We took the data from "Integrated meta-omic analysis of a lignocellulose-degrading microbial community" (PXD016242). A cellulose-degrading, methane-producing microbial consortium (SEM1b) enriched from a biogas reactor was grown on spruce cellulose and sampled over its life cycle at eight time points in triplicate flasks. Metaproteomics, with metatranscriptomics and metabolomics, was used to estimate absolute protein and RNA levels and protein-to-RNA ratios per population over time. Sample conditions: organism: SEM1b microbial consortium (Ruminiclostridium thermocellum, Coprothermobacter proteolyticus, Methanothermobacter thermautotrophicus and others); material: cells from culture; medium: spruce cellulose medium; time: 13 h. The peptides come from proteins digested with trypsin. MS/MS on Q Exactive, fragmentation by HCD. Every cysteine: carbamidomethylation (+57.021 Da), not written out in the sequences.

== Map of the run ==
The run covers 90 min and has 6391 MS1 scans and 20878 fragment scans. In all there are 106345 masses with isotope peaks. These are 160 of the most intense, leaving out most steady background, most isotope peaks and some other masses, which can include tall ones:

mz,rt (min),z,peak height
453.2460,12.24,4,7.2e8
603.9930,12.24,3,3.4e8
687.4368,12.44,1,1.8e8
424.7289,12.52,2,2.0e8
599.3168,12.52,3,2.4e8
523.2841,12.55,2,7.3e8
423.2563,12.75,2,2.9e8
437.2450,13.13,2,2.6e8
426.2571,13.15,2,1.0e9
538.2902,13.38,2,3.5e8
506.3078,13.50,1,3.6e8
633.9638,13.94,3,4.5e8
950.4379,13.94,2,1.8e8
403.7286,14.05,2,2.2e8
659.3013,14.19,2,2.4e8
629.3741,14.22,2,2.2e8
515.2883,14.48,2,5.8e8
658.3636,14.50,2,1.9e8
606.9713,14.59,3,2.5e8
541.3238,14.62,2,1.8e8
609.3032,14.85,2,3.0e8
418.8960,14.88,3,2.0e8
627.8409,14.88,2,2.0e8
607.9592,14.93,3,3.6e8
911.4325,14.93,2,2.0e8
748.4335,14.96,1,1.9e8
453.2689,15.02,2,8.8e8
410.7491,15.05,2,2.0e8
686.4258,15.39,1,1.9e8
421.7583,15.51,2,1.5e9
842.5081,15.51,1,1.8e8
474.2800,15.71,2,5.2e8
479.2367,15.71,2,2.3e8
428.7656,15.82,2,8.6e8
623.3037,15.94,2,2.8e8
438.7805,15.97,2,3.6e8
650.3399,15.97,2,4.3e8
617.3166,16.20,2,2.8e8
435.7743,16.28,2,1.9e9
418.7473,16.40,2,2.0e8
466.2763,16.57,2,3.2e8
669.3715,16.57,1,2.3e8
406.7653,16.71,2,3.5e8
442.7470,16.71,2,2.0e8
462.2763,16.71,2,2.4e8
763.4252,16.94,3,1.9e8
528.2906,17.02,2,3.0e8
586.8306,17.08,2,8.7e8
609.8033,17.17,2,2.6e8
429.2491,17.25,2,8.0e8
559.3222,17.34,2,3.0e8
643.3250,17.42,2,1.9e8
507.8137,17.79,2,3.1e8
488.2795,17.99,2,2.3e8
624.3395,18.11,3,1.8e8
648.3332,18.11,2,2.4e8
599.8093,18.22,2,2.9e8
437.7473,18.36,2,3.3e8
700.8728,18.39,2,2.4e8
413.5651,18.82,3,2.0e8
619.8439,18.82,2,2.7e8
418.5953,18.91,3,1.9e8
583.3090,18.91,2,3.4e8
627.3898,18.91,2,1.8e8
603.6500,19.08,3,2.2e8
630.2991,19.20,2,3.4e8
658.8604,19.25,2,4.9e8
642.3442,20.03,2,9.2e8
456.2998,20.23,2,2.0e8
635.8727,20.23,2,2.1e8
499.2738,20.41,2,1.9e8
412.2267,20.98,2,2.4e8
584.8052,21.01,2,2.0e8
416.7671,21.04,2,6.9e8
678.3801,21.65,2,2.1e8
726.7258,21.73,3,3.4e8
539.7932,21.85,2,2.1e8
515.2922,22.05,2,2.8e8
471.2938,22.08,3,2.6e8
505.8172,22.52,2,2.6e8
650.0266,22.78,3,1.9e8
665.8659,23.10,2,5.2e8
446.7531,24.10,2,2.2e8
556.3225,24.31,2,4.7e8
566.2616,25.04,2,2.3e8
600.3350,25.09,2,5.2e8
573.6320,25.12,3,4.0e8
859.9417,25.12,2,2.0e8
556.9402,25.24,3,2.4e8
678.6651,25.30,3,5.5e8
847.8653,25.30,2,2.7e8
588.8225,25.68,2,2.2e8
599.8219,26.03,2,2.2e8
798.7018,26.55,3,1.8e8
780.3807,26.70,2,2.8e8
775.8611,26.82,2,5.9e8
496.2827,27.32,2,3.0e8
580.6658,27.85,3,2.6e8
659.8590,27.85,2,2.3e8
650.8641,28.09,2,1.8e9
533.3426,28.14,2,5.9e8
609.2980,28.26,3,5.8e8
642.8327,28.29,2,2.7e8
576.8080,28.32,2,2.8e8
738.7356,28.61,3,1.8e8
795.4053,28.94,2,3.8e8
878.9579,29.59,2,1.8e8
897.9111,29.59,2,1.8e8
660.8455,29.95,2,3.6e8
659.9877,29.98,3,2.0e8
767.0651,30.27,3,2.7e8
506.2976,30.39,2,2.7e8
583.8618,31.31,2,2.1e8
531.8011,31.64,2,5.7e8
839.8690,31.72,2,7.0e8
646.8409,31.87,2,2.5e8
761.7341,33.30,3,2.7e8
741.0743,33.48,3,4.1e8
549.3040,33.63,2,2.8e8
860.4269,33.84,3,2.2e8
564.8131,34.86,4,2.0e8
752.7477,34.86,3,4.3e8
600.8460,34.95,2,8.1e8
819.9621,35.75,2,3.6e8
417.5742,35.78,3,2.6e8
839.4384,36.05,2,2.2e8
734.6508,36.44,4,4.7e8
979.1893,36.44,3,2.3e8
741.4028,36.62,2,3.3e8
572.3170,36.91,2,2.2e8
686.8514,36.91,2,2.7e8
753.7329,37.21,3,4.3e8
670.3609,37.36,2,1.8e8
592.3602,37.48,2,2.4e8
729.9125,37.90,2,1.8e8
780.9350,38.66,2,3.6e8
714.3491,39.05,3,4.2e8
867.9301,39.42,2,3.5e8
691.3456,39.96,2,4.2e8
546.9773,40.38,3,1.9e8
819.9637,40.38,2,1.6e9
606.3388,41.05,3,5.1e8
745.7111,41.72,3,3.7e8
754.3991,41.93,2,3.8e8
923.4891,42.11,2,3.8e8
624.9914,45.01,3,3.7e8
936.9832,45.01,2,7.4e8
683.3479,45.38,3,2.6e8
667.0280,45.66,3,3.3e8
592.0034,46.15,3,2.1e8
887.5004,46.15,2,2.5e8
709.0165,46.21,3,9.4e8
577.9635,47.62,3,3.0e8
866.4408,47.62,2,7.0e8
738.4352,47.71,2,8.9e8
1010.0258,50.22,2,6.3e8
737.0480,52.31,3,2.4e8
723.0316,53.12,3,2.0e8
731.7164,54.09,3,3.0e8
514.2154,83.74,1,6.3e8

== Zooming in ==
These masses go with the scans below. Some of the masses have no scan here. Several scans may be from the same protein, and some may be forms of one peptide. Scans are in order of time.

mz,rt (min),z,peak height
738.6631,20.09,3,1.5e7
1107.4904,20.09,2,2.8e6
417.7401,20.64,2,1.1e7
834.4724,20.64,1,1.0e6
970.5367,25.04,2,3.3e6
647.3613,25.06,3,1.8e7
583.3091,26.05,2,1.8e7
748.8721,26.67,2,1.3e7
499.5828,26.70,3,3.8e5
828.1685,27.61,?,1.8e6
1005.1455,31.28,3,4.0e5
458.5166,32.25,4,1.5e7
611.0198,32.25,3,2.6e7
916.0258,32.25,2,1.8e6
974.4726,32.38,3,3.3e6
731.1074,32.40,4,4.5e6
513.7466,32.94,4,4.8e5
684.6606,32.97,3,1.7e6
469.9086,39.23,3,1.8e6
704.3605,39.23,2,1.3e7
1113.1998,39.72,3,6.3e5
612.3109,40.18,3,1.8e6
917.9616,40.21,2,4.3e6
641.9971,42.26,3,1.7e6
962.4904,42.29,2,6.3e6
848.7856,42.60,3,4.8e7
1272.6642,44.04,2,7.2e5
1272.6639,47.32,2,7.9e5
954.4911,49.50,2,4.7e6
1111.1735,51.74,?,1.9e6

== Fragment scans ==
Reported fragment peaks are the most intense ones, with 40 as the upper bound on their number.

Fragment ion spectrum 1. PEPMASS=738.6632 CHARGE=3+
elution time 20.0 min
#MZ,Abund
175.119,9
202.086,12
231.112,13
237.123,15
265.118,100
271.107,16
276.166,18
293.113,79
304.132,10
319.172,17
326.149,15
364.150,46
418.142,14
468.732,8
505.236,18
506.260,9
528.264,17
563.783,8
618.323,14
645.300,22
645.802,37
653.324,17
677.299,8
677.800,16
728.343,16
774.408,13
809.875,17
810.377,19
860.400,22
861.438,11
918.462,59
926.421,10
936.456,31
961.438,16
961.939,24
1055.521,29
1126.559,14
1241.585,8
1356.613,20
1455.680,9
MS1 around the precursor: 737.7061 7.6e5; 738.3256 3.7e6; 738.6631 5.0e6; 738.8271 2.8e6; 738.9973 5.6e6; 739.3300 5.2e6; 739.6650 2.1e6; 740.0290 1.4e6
Identified fragments: 175.119 [y1]; 265.118 [a2]; 293.113 [b2]; 304.132 [internal-AMT]; 319.172 [y3]; 364.150 [b3]; 505.236 [y5]; 528.264 [y11^2]; 563.783 [y12^2]; 618.323 [y6]; 728.343 [y15^2]; 774.408 [y8]; 809.875 [y16^2]; 810.377 [y16^2 iso1]; 860.400 [y17^2]; 861.438 [y9]; 918.462 [y10]; 961.438 [y19^2]; 961.939 [y19^2 iso1]; 1055.521 [y11]; 1126.559 [y12]; 1241.585 [y13]; 1356.613 [y14]; 1455.680 [y15]
Candidates:
* YEAMTYVDDAHGSGVLGESGR	secure, 99%
Protein: 8-amino-7-ketopelargonate synthase (SAMN05660923_01919, A0A1H2ZYZ6, Tepidimicrobium xylanilyticum)

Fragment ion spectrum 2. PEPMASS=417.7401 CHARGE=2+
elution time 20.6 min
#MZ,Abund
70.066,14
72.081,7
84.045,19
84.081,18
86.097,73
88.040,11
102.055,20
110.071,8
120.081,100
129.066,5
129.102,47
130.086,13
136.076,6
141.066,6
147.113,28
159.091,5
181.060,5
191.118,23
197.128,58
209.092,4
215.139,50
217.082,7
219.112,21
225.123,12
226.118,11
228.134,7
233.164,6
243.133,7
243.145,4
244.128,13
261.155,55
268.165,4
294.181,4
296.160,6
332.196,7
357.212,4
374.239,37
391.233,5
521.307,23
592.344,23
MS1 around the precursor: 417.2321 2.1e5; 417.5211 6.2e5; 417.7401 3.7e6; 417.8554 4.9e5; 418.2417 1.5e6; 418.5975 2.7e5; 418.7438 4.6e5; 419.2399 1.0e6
Identified fragments: 84.045 [E-18 immonium]; 84.081 [K-17 immonium]; 86.097 [L/I immonium]; 102.055 [a1]; 120.081 [F immonium]; 129.102 [y1-18]; 130.086 [y1-17]; 147.113 [y1]; 191.118 [internal-AF-28]; 215.139 [a2]; 219.112 [internal-AF]; 225.123 [b2-18]; 228.134 [internal-LN]; 243.133 [b2]; 243.145 [y2-18]; 244.128 [y2-17]; 261.155 [y2]; 296.160 [b3-18]; 332.196 [internal-LAF]; 357.212 [y3-17]; 374.239 [y3]; 521.307 [y4]; 592.344 [y5]
Candidates:
* ELAFLNK	probable, 95%
* EIAFLNK	outside chance, 5%
Protein: DNA gyrase subunit B (gyrB, A3DHZ9, Acetivibrio thermocellus)

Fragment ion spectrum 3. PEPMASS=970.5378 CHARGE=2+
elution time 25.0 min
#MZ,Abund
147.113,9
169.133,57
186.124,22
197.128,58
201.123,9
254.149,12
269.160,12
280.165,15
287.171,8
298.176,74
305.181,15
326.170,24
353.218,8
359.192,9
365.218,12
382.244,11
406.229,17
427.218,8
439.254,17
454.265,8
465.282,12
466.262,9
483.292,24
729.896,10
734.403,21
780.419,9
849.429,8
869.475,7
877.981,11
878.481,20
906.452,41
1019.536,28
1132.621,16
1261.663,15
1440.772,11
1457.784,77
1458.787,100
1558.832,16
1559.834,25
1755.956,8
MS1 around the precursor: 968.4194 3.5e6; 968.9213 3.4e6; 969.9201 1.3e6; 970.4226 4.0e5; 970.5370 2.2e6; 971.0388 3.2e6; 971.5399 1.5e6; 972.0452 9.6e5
Identified fragments: 147.113 [y1]; 169.133 [internal-PV-28]; 186.124 [b2]; 197.128 [internal-PV]; 201.123 [internal-VT]; 280.165 [internal-PVT-18]; 287.171 [y3-18]; 298.176 [internal-PVT]; 305.181 [y3]; 326.170 [internal-PVE]; 365.218 [b4-17]; 382.244 [b4]; 406.229 [y4]; 427.218 [internal-TPVE]; 439.254 [internal-PVEI]; 465.282 [b5-18]; 466.262 [b5-17]; 483.292 [b5]; 734.403 [y7]; 849.429 [y8]; 877.981 [y17^2]; 878.481 [y17^2 iso1]; 906.452 [y9]; 1019.536 [y10]; 1132.621 [y11]; 1261.663 [y12]; 1457.784 [y14]; 1458.787 [y14 iso1]; 1558.832 [y15]; 1559.834 [y15 iso1]
Candidates:
* GKPVTPVEIIGDTNLTGTK	secure, 99%
Protein: DNA gyrase subunit B (gyrB, A3DHZ9, Acetivibrio thermocellus)

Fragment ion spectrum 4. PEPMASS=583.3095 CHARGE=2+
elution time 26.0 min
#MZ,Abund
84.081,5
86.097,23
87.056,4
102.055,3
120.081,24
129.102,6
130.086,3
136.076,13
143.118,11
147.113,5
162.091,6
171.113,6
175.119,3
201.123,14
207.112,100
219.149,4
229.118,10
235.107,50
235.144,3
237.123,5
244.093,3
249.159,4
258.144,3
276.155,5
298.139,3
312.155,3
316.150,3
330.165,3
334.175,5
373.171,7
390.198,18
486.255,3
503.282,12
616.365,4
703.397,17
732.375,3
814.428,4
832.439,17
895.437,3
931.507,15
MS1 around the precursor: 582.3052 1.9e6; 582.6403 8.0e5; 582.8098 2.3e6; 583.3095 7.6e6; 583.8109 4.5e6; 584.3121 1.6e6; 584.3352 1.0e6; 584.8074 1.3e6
Identified fragments: 84.081 [K-17 immonium]; 86.097 [L/I immonium]; 87.056 [N immonium]; 102.055 [E immonium]; 120.081 [F immonium]; 129.102 [y1-18]; 130.086 [y1-17]; 147.113 [y1]; 201.123 [internal-SI]; 207.112 [a2]; 229.118 [internal-VE]; 235.107 [b2]; 244.093 [internal-NE]; 258.144 [y2-18]; 276.155 [y2]; 298.139 [internal-VES-18]; 312.155 [internal-ESI-18]; 316.150 [internal-VES]; 330.165 [internal-ESI]; 334.175 [b3]; 373.171 [y3-17]; 390.198 [y3]; 486.255 [y4-17]; 503.282 [y4]; 616.365 [y5]; 703.397 [y6]; 814.428 [y7-18]; 832.439 [y7]; 931.507 [y8]
Candidates:
* SFVESIINEK	secure, 99%
Protein: DNA gyrase subunit B (gyrB, A3DHZ9, Acetivibrio thermocellus)

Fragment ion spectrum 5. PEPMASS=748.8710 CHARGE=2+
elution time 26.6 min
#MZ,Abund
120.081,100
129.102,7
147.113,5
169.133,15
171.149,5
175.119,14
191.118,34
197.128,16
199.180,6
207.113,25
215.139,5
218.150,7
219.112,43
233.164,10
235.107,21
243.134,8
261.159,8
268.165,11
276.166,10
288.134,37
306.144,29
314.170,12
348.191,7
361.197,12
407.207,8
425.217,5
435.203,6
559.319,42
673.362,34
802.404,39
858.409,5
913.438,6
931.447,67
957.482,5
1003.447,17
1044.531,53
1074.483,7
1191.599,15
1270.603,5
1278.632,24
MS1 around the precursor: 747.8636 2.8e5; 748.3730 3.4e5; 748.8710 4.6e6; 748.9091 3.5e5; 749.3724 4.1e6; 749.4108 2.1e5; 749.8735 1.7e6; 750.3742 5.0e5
Identified fragments: 120.081 [F immonium]; 175.119 [y1]; 191.118 [a2]; 207.113 [internal-SF-28]; 215.139 [internal-LE-28]; 219.112 [b2]; 233.164 [internal-FL-28]; 235.107 [internal-SF]; 243.134 [internal-LE]; 261.159 [internal-FL]; 276.166 [y2]; 288.134 [b3-18]; 306.144 [b3]; 348.191 [internal-SFL]; 435.203 [b4-18]; 559.319 [y5]; 673.362 [y6]; 802.404 [y7]; 913.438 [y8-18]; 931.447 [y8]; 1044.531 [y9]; 1191.599 [y10]; 1278.632 [y11]
Candidates:
* FASFLEENPSVTR	secure, 99%
Protein: DNA gyrase subunit B (gyrB, A3DHZ9, Acetivibrio thermocellus)

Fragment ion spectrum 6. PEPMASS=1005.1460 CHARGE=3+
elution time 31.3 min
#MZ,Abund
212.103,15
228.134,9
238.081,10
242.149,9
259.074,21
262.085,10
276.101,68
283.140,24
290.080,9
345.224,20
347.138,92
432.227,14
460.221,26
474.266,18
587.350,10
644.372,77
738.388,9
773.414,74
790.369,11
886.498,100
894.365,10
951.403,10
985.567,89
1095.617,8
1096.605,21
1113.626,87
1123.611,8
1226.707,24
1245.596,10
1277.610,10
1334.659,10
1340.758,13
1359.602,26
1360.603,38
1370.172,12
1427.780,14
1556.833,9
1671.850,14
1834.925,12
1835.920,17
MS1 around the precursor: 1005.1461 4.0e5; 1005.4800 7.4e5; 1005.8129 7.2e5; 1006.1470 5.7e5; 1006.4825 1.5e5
Identified fragments: 212.103 [b2-64]; 228.134 [internal-IN]; 242.149 [internal-IQ]; 259.074 [b2-17]; 276.101 [b2]; 283.140 [b3-64]; 345.224 [y3]; 347.138 [b3]; 432.227 [a4]; 460.221 [b4]; 474.266 [y4]; 587.350 [y5]; 644.372 [y6]; 773.414 [y7]; 886.498 [y8]; 894.365 [b15^2]; 985.567 [y9]; 1095.617 [y10-18]; 1096.605 [y10-17]; 1113.626 [y10]; 1226.707 [y11]; 1277.610 [y22^2]; 1340.758 [y12]; 1427.780 [y13]; 1556.833 [y14]; 1671.850 [y15]; 1834.925 [y16]; 1835.920 [y16 iso1]
Candidates:
* M[Oxidation]QAINNEM[Oxidation]SKYDESNIQVLEGLEAVR	secure, 99%
Protein: DNA gyrase subunit B (gyrB, A3DHZ9, Acetivibrio thermocellus)

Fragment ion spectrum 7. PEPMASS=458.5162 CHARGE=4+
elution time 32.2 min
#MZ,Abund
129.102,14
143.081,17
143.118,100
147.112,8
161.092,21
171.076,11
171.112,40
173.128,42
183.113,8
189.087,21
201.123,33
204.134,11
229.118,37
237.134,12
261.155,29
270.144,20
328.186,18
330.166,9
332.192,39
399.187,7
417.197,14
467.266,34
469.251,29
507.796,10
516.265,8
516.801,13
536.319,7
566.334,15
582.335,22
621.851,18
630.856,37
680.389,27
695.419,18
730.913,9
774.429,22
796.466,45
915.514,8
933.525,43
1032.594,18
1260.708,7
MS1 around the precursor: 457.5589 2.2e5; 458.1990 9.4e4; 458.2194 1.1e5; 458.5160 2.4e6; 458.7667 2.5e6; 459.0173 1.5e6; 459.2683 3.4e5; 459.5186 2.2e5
Identified fragments: 129.102 [y1-18]; 143.118 [a2]; 147.112 [y1]; 161.092 [internal-ST-28]; 171.076 [internal-ST-18]; 171.112 [b2]; 173.128 [internal-IS-28]; 183.113 [internal-IS-18]; 189.087 [internal-ST]; 201.123 [internal-IS]; 204.134 [y2]; 229.118 [internal-VE]; 237.134 [internal-VH]; 261.155 [y3]; 328.186 [internal-VEV]; 330.166 [internal-TVE]; 332.192 [y4]; 417.197 [internal-STVE]; 467.266 [y9^2]; 469.251 [y5]; 507.796 [y10-18^2]; 516.801 [y10^2]; 566.334 [y11^2]; 582.335 [y6]; 621.851 [y12-18^2]; 630.856 [y12^2]; 680.389 [y13^2]; 695.419 [y7]; 730.913 [y14^2]; 774.429 [y15^2]; 796.466 [y8]; 915.514 [y9-18]; 933.525 [y9]; 1032.594 [y10]; 1260.708 [y12]
Candidates:
* LGISTVEVVHTILHAGGK	secure, 99%
Protein: DNA gyrase subunit B (gyrB, A3DHZ9, Acetivibrio thermocellus)

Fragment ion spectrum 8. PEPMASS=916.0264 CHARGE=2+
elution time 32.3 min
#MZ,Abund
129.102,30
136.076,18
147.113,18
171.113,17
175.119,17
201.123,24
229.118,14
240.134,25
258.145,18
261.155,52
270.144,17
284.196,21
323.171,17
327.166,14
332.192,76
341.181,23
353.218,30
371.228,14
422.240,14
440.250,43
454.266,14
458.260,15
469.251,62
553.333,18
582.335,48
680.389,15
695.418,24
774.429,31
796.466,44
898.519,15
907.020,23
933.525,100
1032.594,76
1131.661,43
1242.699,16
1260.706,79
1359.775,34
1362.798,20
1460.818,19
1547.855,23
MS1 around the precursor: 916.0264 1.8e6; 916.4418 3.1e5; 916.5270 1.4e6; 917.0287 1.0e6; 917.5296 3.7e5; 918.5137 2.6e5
The same neutral mass as scan 7, at another charge and at about the same time. Recurring here: scan 7's y6, y7, y8, y9, y10, y12, y13^2 and y15^2.
Identified fragments: 129.102 [y1-18]; 147.113 [y1]; 171.113 [b2]; 201.123 [internal-IS]; 229.118 [internal-VE]; 240.134 [internal-GIS-18]; 258.145 [internal-GIS]; 261.155 [y3]; 284.196 [b3]; 332.192 [y4]; 353.218 [b4-18]; 371.228 [b4]; 454.266 [b5-18]; 458.260 [y9-18^2]; 469.251 [y5]; 553.333 [b6-18]; 582.335 [y6]; 680.389 [y13^2]; 695.418 [y7]; 774.429 [y15^2]; 796.466 [y8]; 898.519 [b9]; 907.020 [parent-18^2]; 933.525 [y9]; 1032.594 [y10]; 1131.661 [y11]; 1242.699 [y12-18]; 1260.706 [y12]; 1359.775 [y13]; 1362.798 [b13]; 1460.818 [y14]; 1547.855 [y15]
Candidates:
* LGISTVEVVHTILHAGGK	secure, 99%
Protein: DNA gyrase subunit B (gyrB, A3DHZ9, Acetivibrio thermocellus)

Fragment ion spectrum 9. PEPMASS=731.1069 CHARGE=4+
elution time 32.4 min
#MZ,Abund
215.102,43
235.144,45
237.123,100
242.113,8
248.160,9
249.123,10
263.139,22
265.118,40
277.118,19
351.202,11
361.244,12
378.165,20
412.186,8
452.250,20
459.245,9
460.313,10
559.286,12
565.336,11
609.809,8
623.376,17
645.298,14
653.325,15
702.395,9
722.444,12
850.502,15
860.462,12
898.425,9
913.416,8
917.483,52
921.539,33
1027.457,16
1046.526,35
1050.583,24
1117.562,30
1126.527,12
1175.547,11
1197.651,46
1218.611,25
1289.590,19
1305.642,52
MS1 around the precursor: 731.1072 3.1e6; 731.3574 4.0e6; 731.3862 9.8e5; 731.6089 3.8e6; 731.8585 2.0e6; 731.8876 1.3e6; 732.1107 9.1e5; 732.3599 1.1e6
Identified fragments: 215.102 [b2]; 235.144 [internal-VY-28]; 263.139 [internal-VY]; 351.202 [y3]; 378.165 [b3]; 452.250 [y4]; 459.245 [y9^2]; 559.286 [y11^2]; 565.336 [y5]; 609.809 [y12^2]; 653.325 [y13^2]; 702.395 [y6]; 860.462 [y8]; 917.483 [y9]; 1046.526 [y10]; 1117.562 [y11]; 1218.611 [y12]; 1305.642 [y13]
Candidates:
* DVYVENIHSFANNISTAEGGTHLTGFK	probable, 90%
Protein: DNA gyrase subunit B (gyrB, A3DHZ9, Acetivibrio thermocellus)

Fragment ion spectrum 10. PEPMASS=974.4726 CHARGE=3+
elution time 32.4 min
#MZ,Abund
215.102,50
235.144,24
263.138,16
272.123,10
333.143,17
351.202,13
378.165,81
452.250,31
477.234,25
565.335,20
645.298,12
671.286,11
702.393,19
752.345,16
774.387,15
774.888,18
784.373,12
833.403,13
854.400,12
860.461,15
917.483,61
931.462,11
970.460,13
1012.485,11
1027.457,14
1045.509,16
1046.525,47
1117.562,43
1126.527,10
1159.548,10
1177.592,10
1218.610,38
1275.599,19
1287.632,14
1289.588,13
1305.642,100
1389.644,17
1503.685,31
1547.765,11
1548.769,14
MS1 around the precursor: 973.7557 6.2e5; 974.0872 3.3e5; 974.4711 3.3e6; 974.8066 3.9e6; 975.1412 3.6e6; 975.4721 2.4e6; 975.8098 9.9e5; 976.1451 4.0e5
The same neutral mass as scan 9, at another charge and at about the same time. Shared peaks include scan 9's y5, y6, y8, y9, y10, y11, y12 and y13.
Identified fragments: 215.102 [b2]; 235.144 [internal-VY-28]; 263.138 [internal-VY]; 351.202 [y3]; 378.165 [b3]; 452.250 [y4]; 477.234 [b4]; 565.335 [y5]; 702.393 [y6]; 752.345 [b13^2]; 833.403 [b7]; 860.461 [y8]; 917.483 [y9]; 970.460 [b8]; 1046.525 [y10]; 1117.562 [y11]; 1218.610 [y12]; 1275.599 [b11]; 1287.632 [y13-18]; 1305.642 [y13]; 1389.644 [b12]; 1503.685 [b13]
Candidates:
* DVYVENIHSFANNISTAEGGTHLTGFK	secure, 99%
Protein: DNA gyrase subunit B (gyrB, A3DHZ9, Acetivibrio thermocellus)

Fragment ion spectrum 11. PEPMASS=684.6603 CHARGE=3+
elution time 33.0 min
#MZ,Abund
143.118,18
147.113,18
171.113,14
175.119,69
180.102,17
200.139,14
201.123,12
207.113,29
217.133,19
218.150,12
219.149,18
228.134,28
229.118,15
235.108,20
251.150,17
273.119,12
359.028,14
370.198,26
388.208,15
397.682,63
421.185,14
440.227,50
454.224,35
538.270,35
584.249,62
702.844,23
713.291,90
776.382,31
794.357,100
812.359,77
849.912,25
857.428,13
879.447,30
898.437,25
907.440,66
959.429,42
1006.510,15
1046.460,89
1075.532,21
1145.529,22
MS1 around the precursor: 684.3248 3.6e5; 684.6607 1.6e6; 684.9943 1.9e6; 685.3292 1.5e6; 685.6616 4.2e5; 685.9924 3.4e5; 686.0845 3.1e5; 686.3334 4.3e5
Identified fragments: 143.118 [internal-GI-28]; 171.113 [internal-GI]; 175.119 [y1]; 201.123 [internal-VE-28]; 207.113 [internal-SF-28]; 228.134 [internal-GGI]; 229.118 [internal-VE]; 235.108 [internal-SF]; 251.150 [b2]; 273.119 [y2-17]; 370.198 [b3-18]; 388.208 [b3]; 397.682 [b7^2]; 421.185 [y3]; 454.224 [b8^2]; 538.270 [b10-18^2]; 584.249 [y4]; 713.291 [y5]; 794.357 [b7]; 812.359 [y6]; 879.447 [a8]; 907.440 [b8]; 959.429 [y7]; 1006.510 [b9]; 1046.460 [y8]; 1075.532 [b10-18]; 1145.529 [y9]
Candidates:
* HLHYEGGIVSFVEYMDR	secure, 99%
Protein: DNA gyrase subunit B (gyrB, A3DHZ9, Acetivibrio thermocellus)

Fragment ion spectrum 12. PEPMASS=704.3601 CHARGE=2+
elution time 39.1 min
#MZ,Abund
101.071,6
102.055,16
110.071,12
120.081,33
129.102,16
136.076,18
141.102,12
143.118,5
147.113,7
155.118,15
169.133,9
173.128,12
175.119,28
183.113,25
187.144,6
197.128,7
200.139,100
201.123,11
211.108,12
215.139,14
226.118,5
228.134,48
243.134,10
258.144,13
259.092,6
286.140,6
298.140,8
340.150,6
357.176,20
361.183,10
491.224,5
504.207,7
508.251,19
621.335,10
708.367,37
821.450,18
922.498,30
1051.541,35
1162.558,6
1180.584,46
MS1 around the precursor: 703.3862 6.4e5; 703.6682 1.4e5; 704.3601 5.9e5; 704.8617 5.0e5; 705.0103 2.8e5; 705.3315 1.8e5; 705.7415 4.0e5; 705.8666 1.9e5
Identified fragments: 102.055 [E immonium]; 120.081 [F immonium]; 175.119 [y1]; 200.139 [a2]; 211.108 [b2-17]; 215.139 [internal-IE-28]; 228.134 [b2]; 243.134 [internal-IE]; 259.092 [internal-EE]; 340.150 [b3-17]; 357.176 [b3]; 922.498 [y8]; 1051.541 [y9]; 1162.558 [b10]; 1180.584 [y10]
Candidates:
* NIEESEILFSAR	probable, 85%
* something unlisted	outside chance, 15%
Protein: HTH HARE-type domain-containing protein (Cst_c18300, L7VPS7, Thermoclostridium stercorarium)

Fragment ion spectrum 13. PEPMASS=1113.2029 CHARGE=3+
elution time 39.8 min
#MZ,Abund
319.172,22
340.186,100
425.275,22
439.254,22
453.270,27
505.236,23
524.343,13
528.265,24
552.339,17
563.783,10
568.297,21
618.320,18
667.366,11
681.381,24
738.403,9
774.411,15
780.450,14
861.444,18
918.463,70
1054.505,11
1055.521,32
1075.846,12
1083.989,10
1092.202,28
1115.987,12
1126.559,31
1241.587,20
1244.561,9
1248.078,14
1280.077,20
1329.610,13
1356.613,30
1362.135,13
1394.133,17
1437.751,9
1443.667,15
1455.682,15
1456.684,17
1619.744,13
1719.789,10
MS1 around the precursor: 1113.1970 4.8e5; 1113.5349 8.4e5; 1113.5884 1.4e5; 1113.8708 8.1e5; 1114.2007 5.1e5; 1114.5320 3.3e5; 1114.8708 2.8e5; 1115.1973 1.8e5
Identified fragments: 319.172 [y3]; 340.186 [b3]; 425.275 [a4]; 439.254 [internal-PEIV]; 453.270 [b4]; 505.236 [y5]; 524.343 [a5]; 528.265 [y11^2]; 552.339 [b5]; 563.783 [y12^2]; 568.297 [internal-PEIVE]; 618.320 [y6]; 681.381 [b6]; 774.411 [y8]; 861.444 [y9]; 918.463 [y10]; 1055.521 [y11]; 1126.559 [y12]; 1241.587 [y13]; 1356.613 [y14]; 1455.682 [y15]; 1456.684 [y15 iso1]; 1719.789 [y17]
Candidates:
* LPEIVELAEKYEAMTYVDDAHGSGVLGESGR with an M+2 precursor	probable, 90%
Protein: 8-amino-7-ketopelargonate synthase (SAMN05660923_01919, A0A1H2ZYZ6, Tepidimicrobium xylanilyticum)

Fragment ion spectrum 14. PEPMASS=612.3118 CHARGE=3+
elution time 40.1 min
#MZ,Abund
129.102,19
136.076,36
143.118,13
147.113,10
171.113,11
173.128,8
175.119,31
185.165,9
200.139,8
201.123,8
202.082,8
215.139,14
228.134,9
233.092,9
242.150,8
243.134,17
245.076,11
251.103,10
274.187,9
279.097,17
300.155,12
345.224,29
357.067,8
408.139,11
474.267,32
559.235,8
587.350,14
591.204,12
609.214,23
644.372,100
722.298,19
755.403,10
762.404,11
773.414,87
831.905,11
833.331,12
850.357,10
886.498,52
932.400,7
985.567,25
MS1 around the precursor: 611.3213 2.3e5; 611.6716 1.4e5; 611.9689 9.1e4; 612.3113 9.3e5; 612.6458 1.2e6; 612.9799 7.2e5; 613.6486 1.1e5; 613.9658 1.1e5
Relative to scan 6, the neutral mass is about 1178.50 Da lighter. Shared peaks include scan 6's y3, y4, y5, y6, y7, y8 and y9.
Identified fragments: 136.076 [Y immonium]; 143.118 [internal-GL-28]; 171.113 [internal-GL]; 175.119 [y1]; 200.139 [internal-NI-28]; 202.082 [internal-SN]; 215.139 [internal-LE-28]; 228.134 [internal-NI]; 242.150 [internal-IQ]; 243.134 [internal-LE]; 245.076 [internal-DE]; 251.103 [a2]; 274.187 [y2]; 279.097 [b2]; 300.155 [internal-LEG]; 345.224 [y3]; 408.139 [b3]; 474.267 [y4]; 587.350 [y5]; 591.204 [b5-18]; 609.214 [b5]; 644.372 [y6]; 722.298 [b6]; 755.403 [y7-18]; 773.414 [y7]; 833.331 [b7-17]; 850.357 [b7]; 886.498 [y8]; 932.400 [b8-17]; 985.567 [y9]
Candidates:
* YDESNIQVLEGLEAVR	secure, 99%
Protein: DNA gyrase subunit B (gyrB, A3DHZ9, Acetivibrio thermocellus)

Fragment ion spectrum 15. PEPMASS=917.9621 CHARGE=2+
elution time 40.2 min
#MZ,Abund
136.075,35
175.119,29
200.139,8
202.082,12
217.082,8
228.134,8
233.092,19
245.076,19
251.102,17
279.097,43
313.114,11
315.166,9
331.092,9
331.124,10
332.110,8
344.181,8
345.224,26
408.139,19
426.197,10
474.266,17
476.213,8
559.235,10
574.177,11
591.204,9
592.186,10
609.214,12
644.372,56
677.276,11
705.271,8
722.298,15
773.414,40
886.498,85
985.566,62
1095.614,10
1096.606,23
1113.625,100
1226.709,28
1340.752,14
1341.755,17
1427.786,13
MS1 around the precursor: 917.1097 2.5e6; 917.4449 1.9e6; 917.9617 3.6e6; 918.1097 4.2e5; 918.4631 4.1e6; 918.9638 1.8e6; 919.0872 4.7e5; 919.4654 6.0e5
Same neutral mass as scan 14, at another charge and at about the same time. The peaks in common include scan 14's b6, y1, y3, y4, y6, y7, y8 and y9.
Identified fragments: 136.075 [Y immonium]; 175.119 [y1]; 200.139 [internal-NI-28]; 202.082 [internal-SN]; 217.082 [internal-ES]; 228.134 [internal-NI]; 245.076 [internal-DE]; 251.102 [a2]; 279.097 [b2]; 313.114 [internal-ESN-18]; 315.166 [internal-SNI]; 331.124 [internal-ESN]; 332.110 [internal-DES]; 345.224 [y3]; 408.139 [b3]; 474.266 [y4]; 591.204 [b5-18]; 592.186 [b5-17]; 609.214 [b5]; 644.372 [y6]; 705.271 [b6-17]; 722.298 [b6]; 773.414 [y7]; 886.498 [y8]; 985.566 [y9]; 1095.614 [y10-18]; 1096.606 [y10-17]; 1113.625 [y10]; 1226.709 [y11]; 1340.752 [y12]; 1341.755 [y12 iso1]; 1427.786 [y13]
Candidates:
* YDESNIQVLEGLEAVR	secure, 99%
Protein: DNA gyrase subunit B (gyrB, A3DHZ9, Acetivibrio thermocellus)

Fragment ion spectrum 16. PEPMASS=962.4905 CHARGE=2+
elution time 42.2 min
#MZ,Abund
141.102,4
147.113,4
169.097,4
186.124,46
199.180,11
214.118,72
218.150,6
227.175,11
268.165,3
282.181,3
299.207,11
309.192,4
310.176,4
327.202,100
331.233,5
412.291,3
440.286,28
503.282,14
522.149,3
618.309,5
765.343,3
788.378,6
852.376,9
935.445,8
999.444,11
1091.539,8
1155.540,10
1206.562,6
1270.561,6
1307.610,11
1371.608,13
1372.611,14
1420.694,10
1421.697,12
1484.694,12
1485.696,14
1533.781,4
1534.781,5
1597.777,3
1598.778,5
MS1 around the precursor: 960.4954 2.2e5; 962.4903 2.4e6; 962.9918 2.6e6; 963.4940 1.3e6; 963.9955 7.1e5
Identified fragments: 147.113 [y1]; 186.124 [a2]; 199.180 [internal-LI-28]; 214.118 [b2]; 218.150 [y2]; 227.175 [internal-LI]; 299.207 [a3]; 309.192 [b3-18]; 310.176 [b3-17]; 327.202 [b3]; 331.233 [y3]; 412.291 [a4]; 440.286 [b4]; 503.282 [y5]; 618.309 [y6]; 765.343 [y7]; 788.378 [y8-64]; 852.376 [y8]; 935.445 [y9-64]; 999.444 [y9]; 1091.539 [y11-64]; 1155.540 [y11]; 1206.562 [y12-64]; 1270.561 [y12]; 1307.610 [y13-64]; 1371.608 [y13]; 1372.611 [y13 iso1]; 1420.694 [y14-64]; 1421.697 [b13]; 1484.694 [y14]; 1485.696 [y14 iso1]; 1533.781 [y15-64]; 1534.781 [y15-64 iso1]; 1597.777 [y15]; 1598.778 [y15 iso1]
Candidates:
* NVLIITDGVFSM[Oxidation]DGDIAK	secure, 99%
Protein: 8-amino-7-ketopelargonate synthase (SAMN05660923_01919, A0A1H2ZYZ6, Tepidimicrobium xylanilyticum)

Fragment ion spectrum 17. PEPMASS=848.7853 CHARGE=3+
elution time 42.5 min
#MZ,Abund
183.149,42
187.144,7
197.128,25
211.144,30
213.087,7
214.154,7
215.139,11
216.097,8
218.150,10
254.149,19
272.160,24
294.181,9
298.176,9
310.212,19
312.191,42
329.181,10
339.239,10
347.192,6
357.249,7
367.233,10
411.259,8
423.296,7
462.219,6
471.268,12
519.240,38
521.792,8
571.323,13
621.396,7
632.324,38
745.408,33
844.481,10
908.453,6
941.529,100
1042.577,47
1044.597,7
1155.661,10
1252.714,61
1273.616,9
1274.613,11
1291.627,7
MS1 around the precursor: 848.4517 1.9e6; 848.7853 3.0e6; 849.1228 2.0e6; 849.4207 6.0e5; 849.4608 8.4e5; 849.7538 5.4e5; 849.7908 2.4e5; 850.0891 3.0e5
Identified fragments: 183.149 [internal-PI-28]; 187.144 [internal-TL-28]; 197.128 [internal-PV]; 211.144 [internal-PI]; 215.139 [internal-TL]; 216.097 [internal-NT]; 218.150 [y2]; 254.149 [b3-18]; 272.160 [b3]; 294.181 [internal-TPI-18]; 298.176 [internal-TPV]; 310.212 [internal-PVI]; 312.191 [internal-TPI]; 329.181 [y3-18]; 347.192 [y3]; 367.233 [b4-18]; 411.259 [internal-ITPV]; 423.296 [internal-PVII]; 462.219 [y4]; 471.268 [y9^2]; 519.240 [y5]; 521.792 [y10^2]; 571.323 [b6-18]; 621.396 [internal-PITPVI]; 632.324 [y6]; 745.408 [y7]; 844.481 [y8]; 941.529 [y9]; 1042.577 [y10]; 1155.661 [y11]; 1252.714 [y12]
Candidates:
* LGTLGFNTGNSETPITPVIIGDEAK	probable, 90%
Protein: 8-amino-7-ketopelargonate synthase (SAMN05660923_01919, A0A1H2ZYZ6, Tepidimicrobium xylanilyticum)

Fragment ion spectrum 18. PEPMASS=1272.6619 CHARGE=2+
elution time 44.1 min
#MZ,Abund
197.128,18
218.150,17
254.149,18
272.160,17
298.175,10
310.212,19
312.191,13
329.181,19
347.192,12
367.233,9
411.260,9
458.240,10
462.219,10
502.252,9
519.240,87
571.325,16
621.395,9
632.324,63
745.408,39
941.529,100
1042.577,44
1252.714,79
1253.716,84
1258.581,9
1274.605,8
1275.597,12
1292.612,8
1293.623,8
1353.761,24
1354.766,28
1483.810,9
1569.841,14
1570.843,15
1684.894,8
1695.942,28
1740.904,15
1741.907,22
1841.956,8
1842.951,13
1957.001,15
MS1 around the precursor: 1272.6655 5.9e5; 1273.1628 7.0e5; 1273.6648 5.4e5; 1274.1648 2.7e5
Same neutral mass as scan 17, at another charge, but 2 min later. The peaks in common include scan 17's y3, y4, y5, y6, y7, y9, y10 and y12.
Identified fragments: 197.128 [internal-PV]; 218.150 [y2]; 254.149 [b3-18]; 272.160 [b3]; 298.175 [internal-TPV]; 310.212 [internal-PVI]; 312.191 [internal-TPI]; 329.181 [y3-18]; 347.192 [y3]; 367.233 [b4-18]; 411.260 [internal-ITPV]; 462.219 [y4]; 519.240 [y5]; 571.325 [b6-18]; 621.395 [internal-PITPVI]; 632.324 [y6]; 745.408 [y7]; 941.529 [y9]; 1042.577 [y10]; 1252.714 [y12]; 1253.716 [y12 iso1]; 1274.605 [b13-18]; 1275.597 [b13-18 iso1]; 1292.612 [b13]; 1293.623 [b13 iso1]; 1353.761 [y13]; 1354.766 [y13 iso1]; 1569.841 [y15]; 1570.843 [y15 iso1]; 1740.904 [y17]; 1741.907 [y17 iso1]; 1841.956 [y18]; 1842.951 [y18 iso1]
Candidates:
* LGTLGFNTGNSETPITPVIIGDEAK	secure, 99%
Protein: 8-amino-7-ketopelargonate synthase (SAMN05660923_01919, A0A1H2ZYZ6, Tepidimicrobium xylanilyticum)

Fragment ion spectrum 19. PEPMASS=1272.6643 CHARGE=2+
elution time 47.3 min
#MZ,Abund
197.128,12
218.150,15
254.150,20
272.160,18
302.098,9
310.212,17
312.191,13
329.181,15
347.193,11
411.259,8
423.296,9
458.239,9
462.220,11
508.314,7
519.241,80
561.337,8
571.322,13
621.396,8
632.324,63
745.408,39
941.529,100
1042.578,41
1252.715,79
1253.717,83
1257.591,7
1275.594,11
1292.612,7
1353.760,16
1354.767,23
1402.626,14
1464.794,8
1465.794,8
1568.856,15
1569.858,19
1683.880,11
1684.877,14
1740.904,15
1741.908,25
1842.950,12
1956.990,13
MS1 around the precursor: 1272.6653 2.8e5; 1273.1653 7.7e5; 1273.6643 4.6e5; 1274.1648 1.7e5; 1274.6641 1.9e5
The same precursor as scan 18, but 3 min later. Shared peaks include that scan's y5, y6, y7, y9, y10, y12, y13 and y17.
Identified fragments: 197.128 [internal-PV]; 218.150 [y2]; 254.150 [b3-18]; 272.160 [b3]; 302.098 [internal-GDE]; 310.212 [internal-PVI]; 312.191 [internal-TPI]; 329.181 [y3-18]; 347.193 [y3]; 411.259 [internal-ITPV]; 423.296 [internal-PVII]; 462.220 [y4]; 508.314 [internal-PITPV]; 519.241 [y5]; 571.322 [b6-18]; 621.396 [internal-PITPVI]; 632.324 [y6]; 745.408 [y7]; 941.529 [y9]; 1042.578 [y10]; 1252.715 [y12]; 1253.717 [y12 iso1]; 1275.594 [b13-17]; 1292.612 [b13]; 1353.760 [y13]; 1354.767 [y13 iso1]; 1464.794 [y14-18]; 1465.794 [y14-18 iso1]; 1683.880 [y16]; 1684.877 [y16 iso1]; 1740.904 [y17]; 1741.908 [y17 iso1]
Candidates:
* LGTLGFNTGNSETPITPVIIGDEAK	secure, 99%
Protein: 8-amino-7-ketopelargonate synthase (SAMN05660923_01919, A0A1H2ZYZ6, Tepidimicrobium xylanilyticum)

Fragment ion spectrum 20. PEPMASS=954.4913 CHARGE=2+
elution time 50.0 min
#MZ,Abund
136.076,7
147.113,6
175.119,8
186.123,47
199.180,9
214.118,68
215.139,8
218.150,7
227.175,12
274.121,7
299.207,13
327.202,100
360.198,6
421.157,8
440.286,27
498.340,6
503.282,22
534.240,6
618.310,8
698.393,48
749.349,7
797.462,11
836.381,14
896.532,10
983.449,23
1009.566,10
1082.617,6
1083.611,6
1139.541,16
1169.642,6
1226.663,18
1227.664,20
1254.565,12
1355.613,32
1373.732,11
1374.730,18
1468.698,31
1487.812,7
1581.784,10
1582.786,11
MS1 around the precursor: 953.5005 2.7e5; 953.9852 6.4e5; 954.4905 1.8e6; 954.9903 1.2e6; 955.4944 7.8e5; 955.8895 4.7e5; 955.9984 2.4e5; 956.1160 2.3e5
Relative to scan 16, this peptide measures about 16.00 Da lighter. Recurring here: scan 16's b2, b3, b4, y1, y2, y5 and y6. Moved by the same mass: scan 16's y7 to 749.349, y8 to 836.381, y9 to 983.449, y11 to 1139.541, y12 to 1254.565.
Identified fragments: 147.113 [y1]; 186.123 [a2]; 199.180 [internal-LI-28]; 214.118 [b2]; 215.139 [internal-IT]; 218.150 [y2]; 227.175 [internal-LI]; 299.207 [a3]; 327.202 [b3]; 440.286 [b4]; 503.282 [y5]; 618.310 [y6]; 749.349 [y7]; 836.381 [y8]; 983.449 [y9]; 1139.541 [y11]; 1254.565 [y12]; 1355.613 [y13]; 1468.698 [y14]; 1581.784 [y15]; 1582.786 [y15 iso1]
Candidates:
* NVLIITDGVFSMDGDIAK	secure, 99%
Protein: 8-amino-7-ketopelargonate synthase (SAMN05660923_01919, A0A1H2ZYZ6, Tepidimicrobium xylanilyticum)

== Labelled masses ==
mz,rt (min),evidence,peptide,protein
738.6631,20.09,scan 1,YEAMTYVDDAHGSGVLGESGR,8-amino-7-ketopelargonate synthase (A0A1H2ZYZ6)
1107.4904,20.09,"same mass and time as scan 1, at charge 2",YEAMTYVDDAHGSGVLGESGR,8-amino-7-ketopelargonate synthase (A0A1H2ZYZ6)
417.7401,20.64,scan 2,ELAFLNK,gyrB
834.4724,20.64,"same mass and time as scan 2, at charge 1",ELAFLNK,gyrB
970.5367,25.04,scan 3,GKPVTPVEIIGDTNLTGTK,gyrB
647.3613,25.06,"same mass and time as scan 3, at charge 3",GKPVTPVEIIGDTNLTGTK,gyrB
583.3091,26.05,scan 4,SFVESIINEK,gyrB
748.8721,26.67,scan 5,FASFLEENPSVTR,gyrB
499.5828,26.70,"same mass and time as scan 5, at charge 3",FASFLEENPSVTR,gyrB
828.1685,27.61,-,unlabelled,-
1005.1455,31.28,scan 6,M[Oxidation]QAINNEM[Oxidation]SKYDESNIQVLEGLEAVR,gyrB
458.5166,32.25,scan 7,LGISTVEVVHTILHAGGK,gyrB
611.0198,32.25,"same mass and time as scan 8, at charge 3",LGISTVEVVHTILHAGGK,gyrB
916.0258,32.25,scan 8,LGISTVEVVHTILHAGGK,gyrB
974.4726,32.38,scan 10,DVYVENIHSFANNISTAEGGTHLTGFK,gyrB
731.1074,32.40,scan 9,DVYVENIHSFANNISTAEGGTHLTGFK,gyrB
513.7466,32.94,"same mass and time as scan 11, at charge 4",HLHYEGGIVSFVEYMDR,gyrB
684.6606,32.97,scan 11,HLHYEGGIVSFVEYMDR,gyrB
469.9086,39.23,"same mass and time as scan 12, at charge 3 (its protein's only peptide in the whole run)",NIEESEILFSAR,HTH HARE-type domain-containing protein (L7VPS7) (rests on one peptide)
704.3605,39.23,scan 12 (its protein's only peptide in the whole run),NIEESEILFSAR,HTH HARE-type domain-containing protein (L7VPS7) (rests on one peptide)
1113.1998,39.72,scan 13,LPEIVELAEKYEAMTYVDDAHGSGVLGESGR with an M+2 precursor,8-amino-7-ketopelargonate synthase (A0A1H2ZYZ6)
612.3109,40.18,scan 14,YDESNIQVLEGLEAVR,gyrB
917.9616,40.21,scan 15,YDESNIQVLEGLEAVR,gyrB
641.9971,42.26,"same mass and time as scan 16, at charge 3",NVLIITDGVFSM[Oxidation]DGDIAK,8-amino-7-ketopelargonate synthase (A0A1H2ZYZ6)
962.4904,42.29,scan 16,NVLIITDGVFSM[Oxidation]DGDIAK,8-amino-7-ketopelargonate synthase (A0A1H2ZYZ6)
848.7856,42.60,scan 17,LGTLGFNTGNSETPITPVIIGDEAK,8-amino-7-ketopelargonate synthase (A0A1H2ZYZ6)
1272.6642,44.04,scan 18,LGTLGFNTGNSETPITPVIIGDEAK,8-amino-7-ketopelargonate synthase (A0A1H2ZYZ6)
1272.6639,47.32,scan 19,LGTLGFNTGNSETPITPVIIGDEAK,8-amino-7-ketopelargonate synthase (A0A1H2ZYZ6)
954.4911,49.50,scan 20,NVLIITDGVFSMDGDIAK,8-amino-7-ketopelargonate synthase (A0A1H2ZYZ6)
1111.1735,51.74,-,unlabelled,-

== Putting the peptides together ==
- Scans 1, 13, 16, 17, 18, 19 and 20: 4 peptides of 8-amino-7-ketopelargonate synthase (SAMN05660923_01919, A0A1H2ZYZ6, Tepidimicrobium xylanilyticum). These scans cover residues 174-222 and 311-335 of its 396 residues.
- Scans 2, 3, 4, 5, 6, 7, 8, 9, 10, 11, 14 and 15: 9 peptides of DNA gyrase subunit B (gyrB, A3DHZ9, Acetivibrio thermocellus). These scans cover residues 1-26, 91-108, 153-171, 197-203, 221-237, 266-292 and 353-375 of its 641 residues.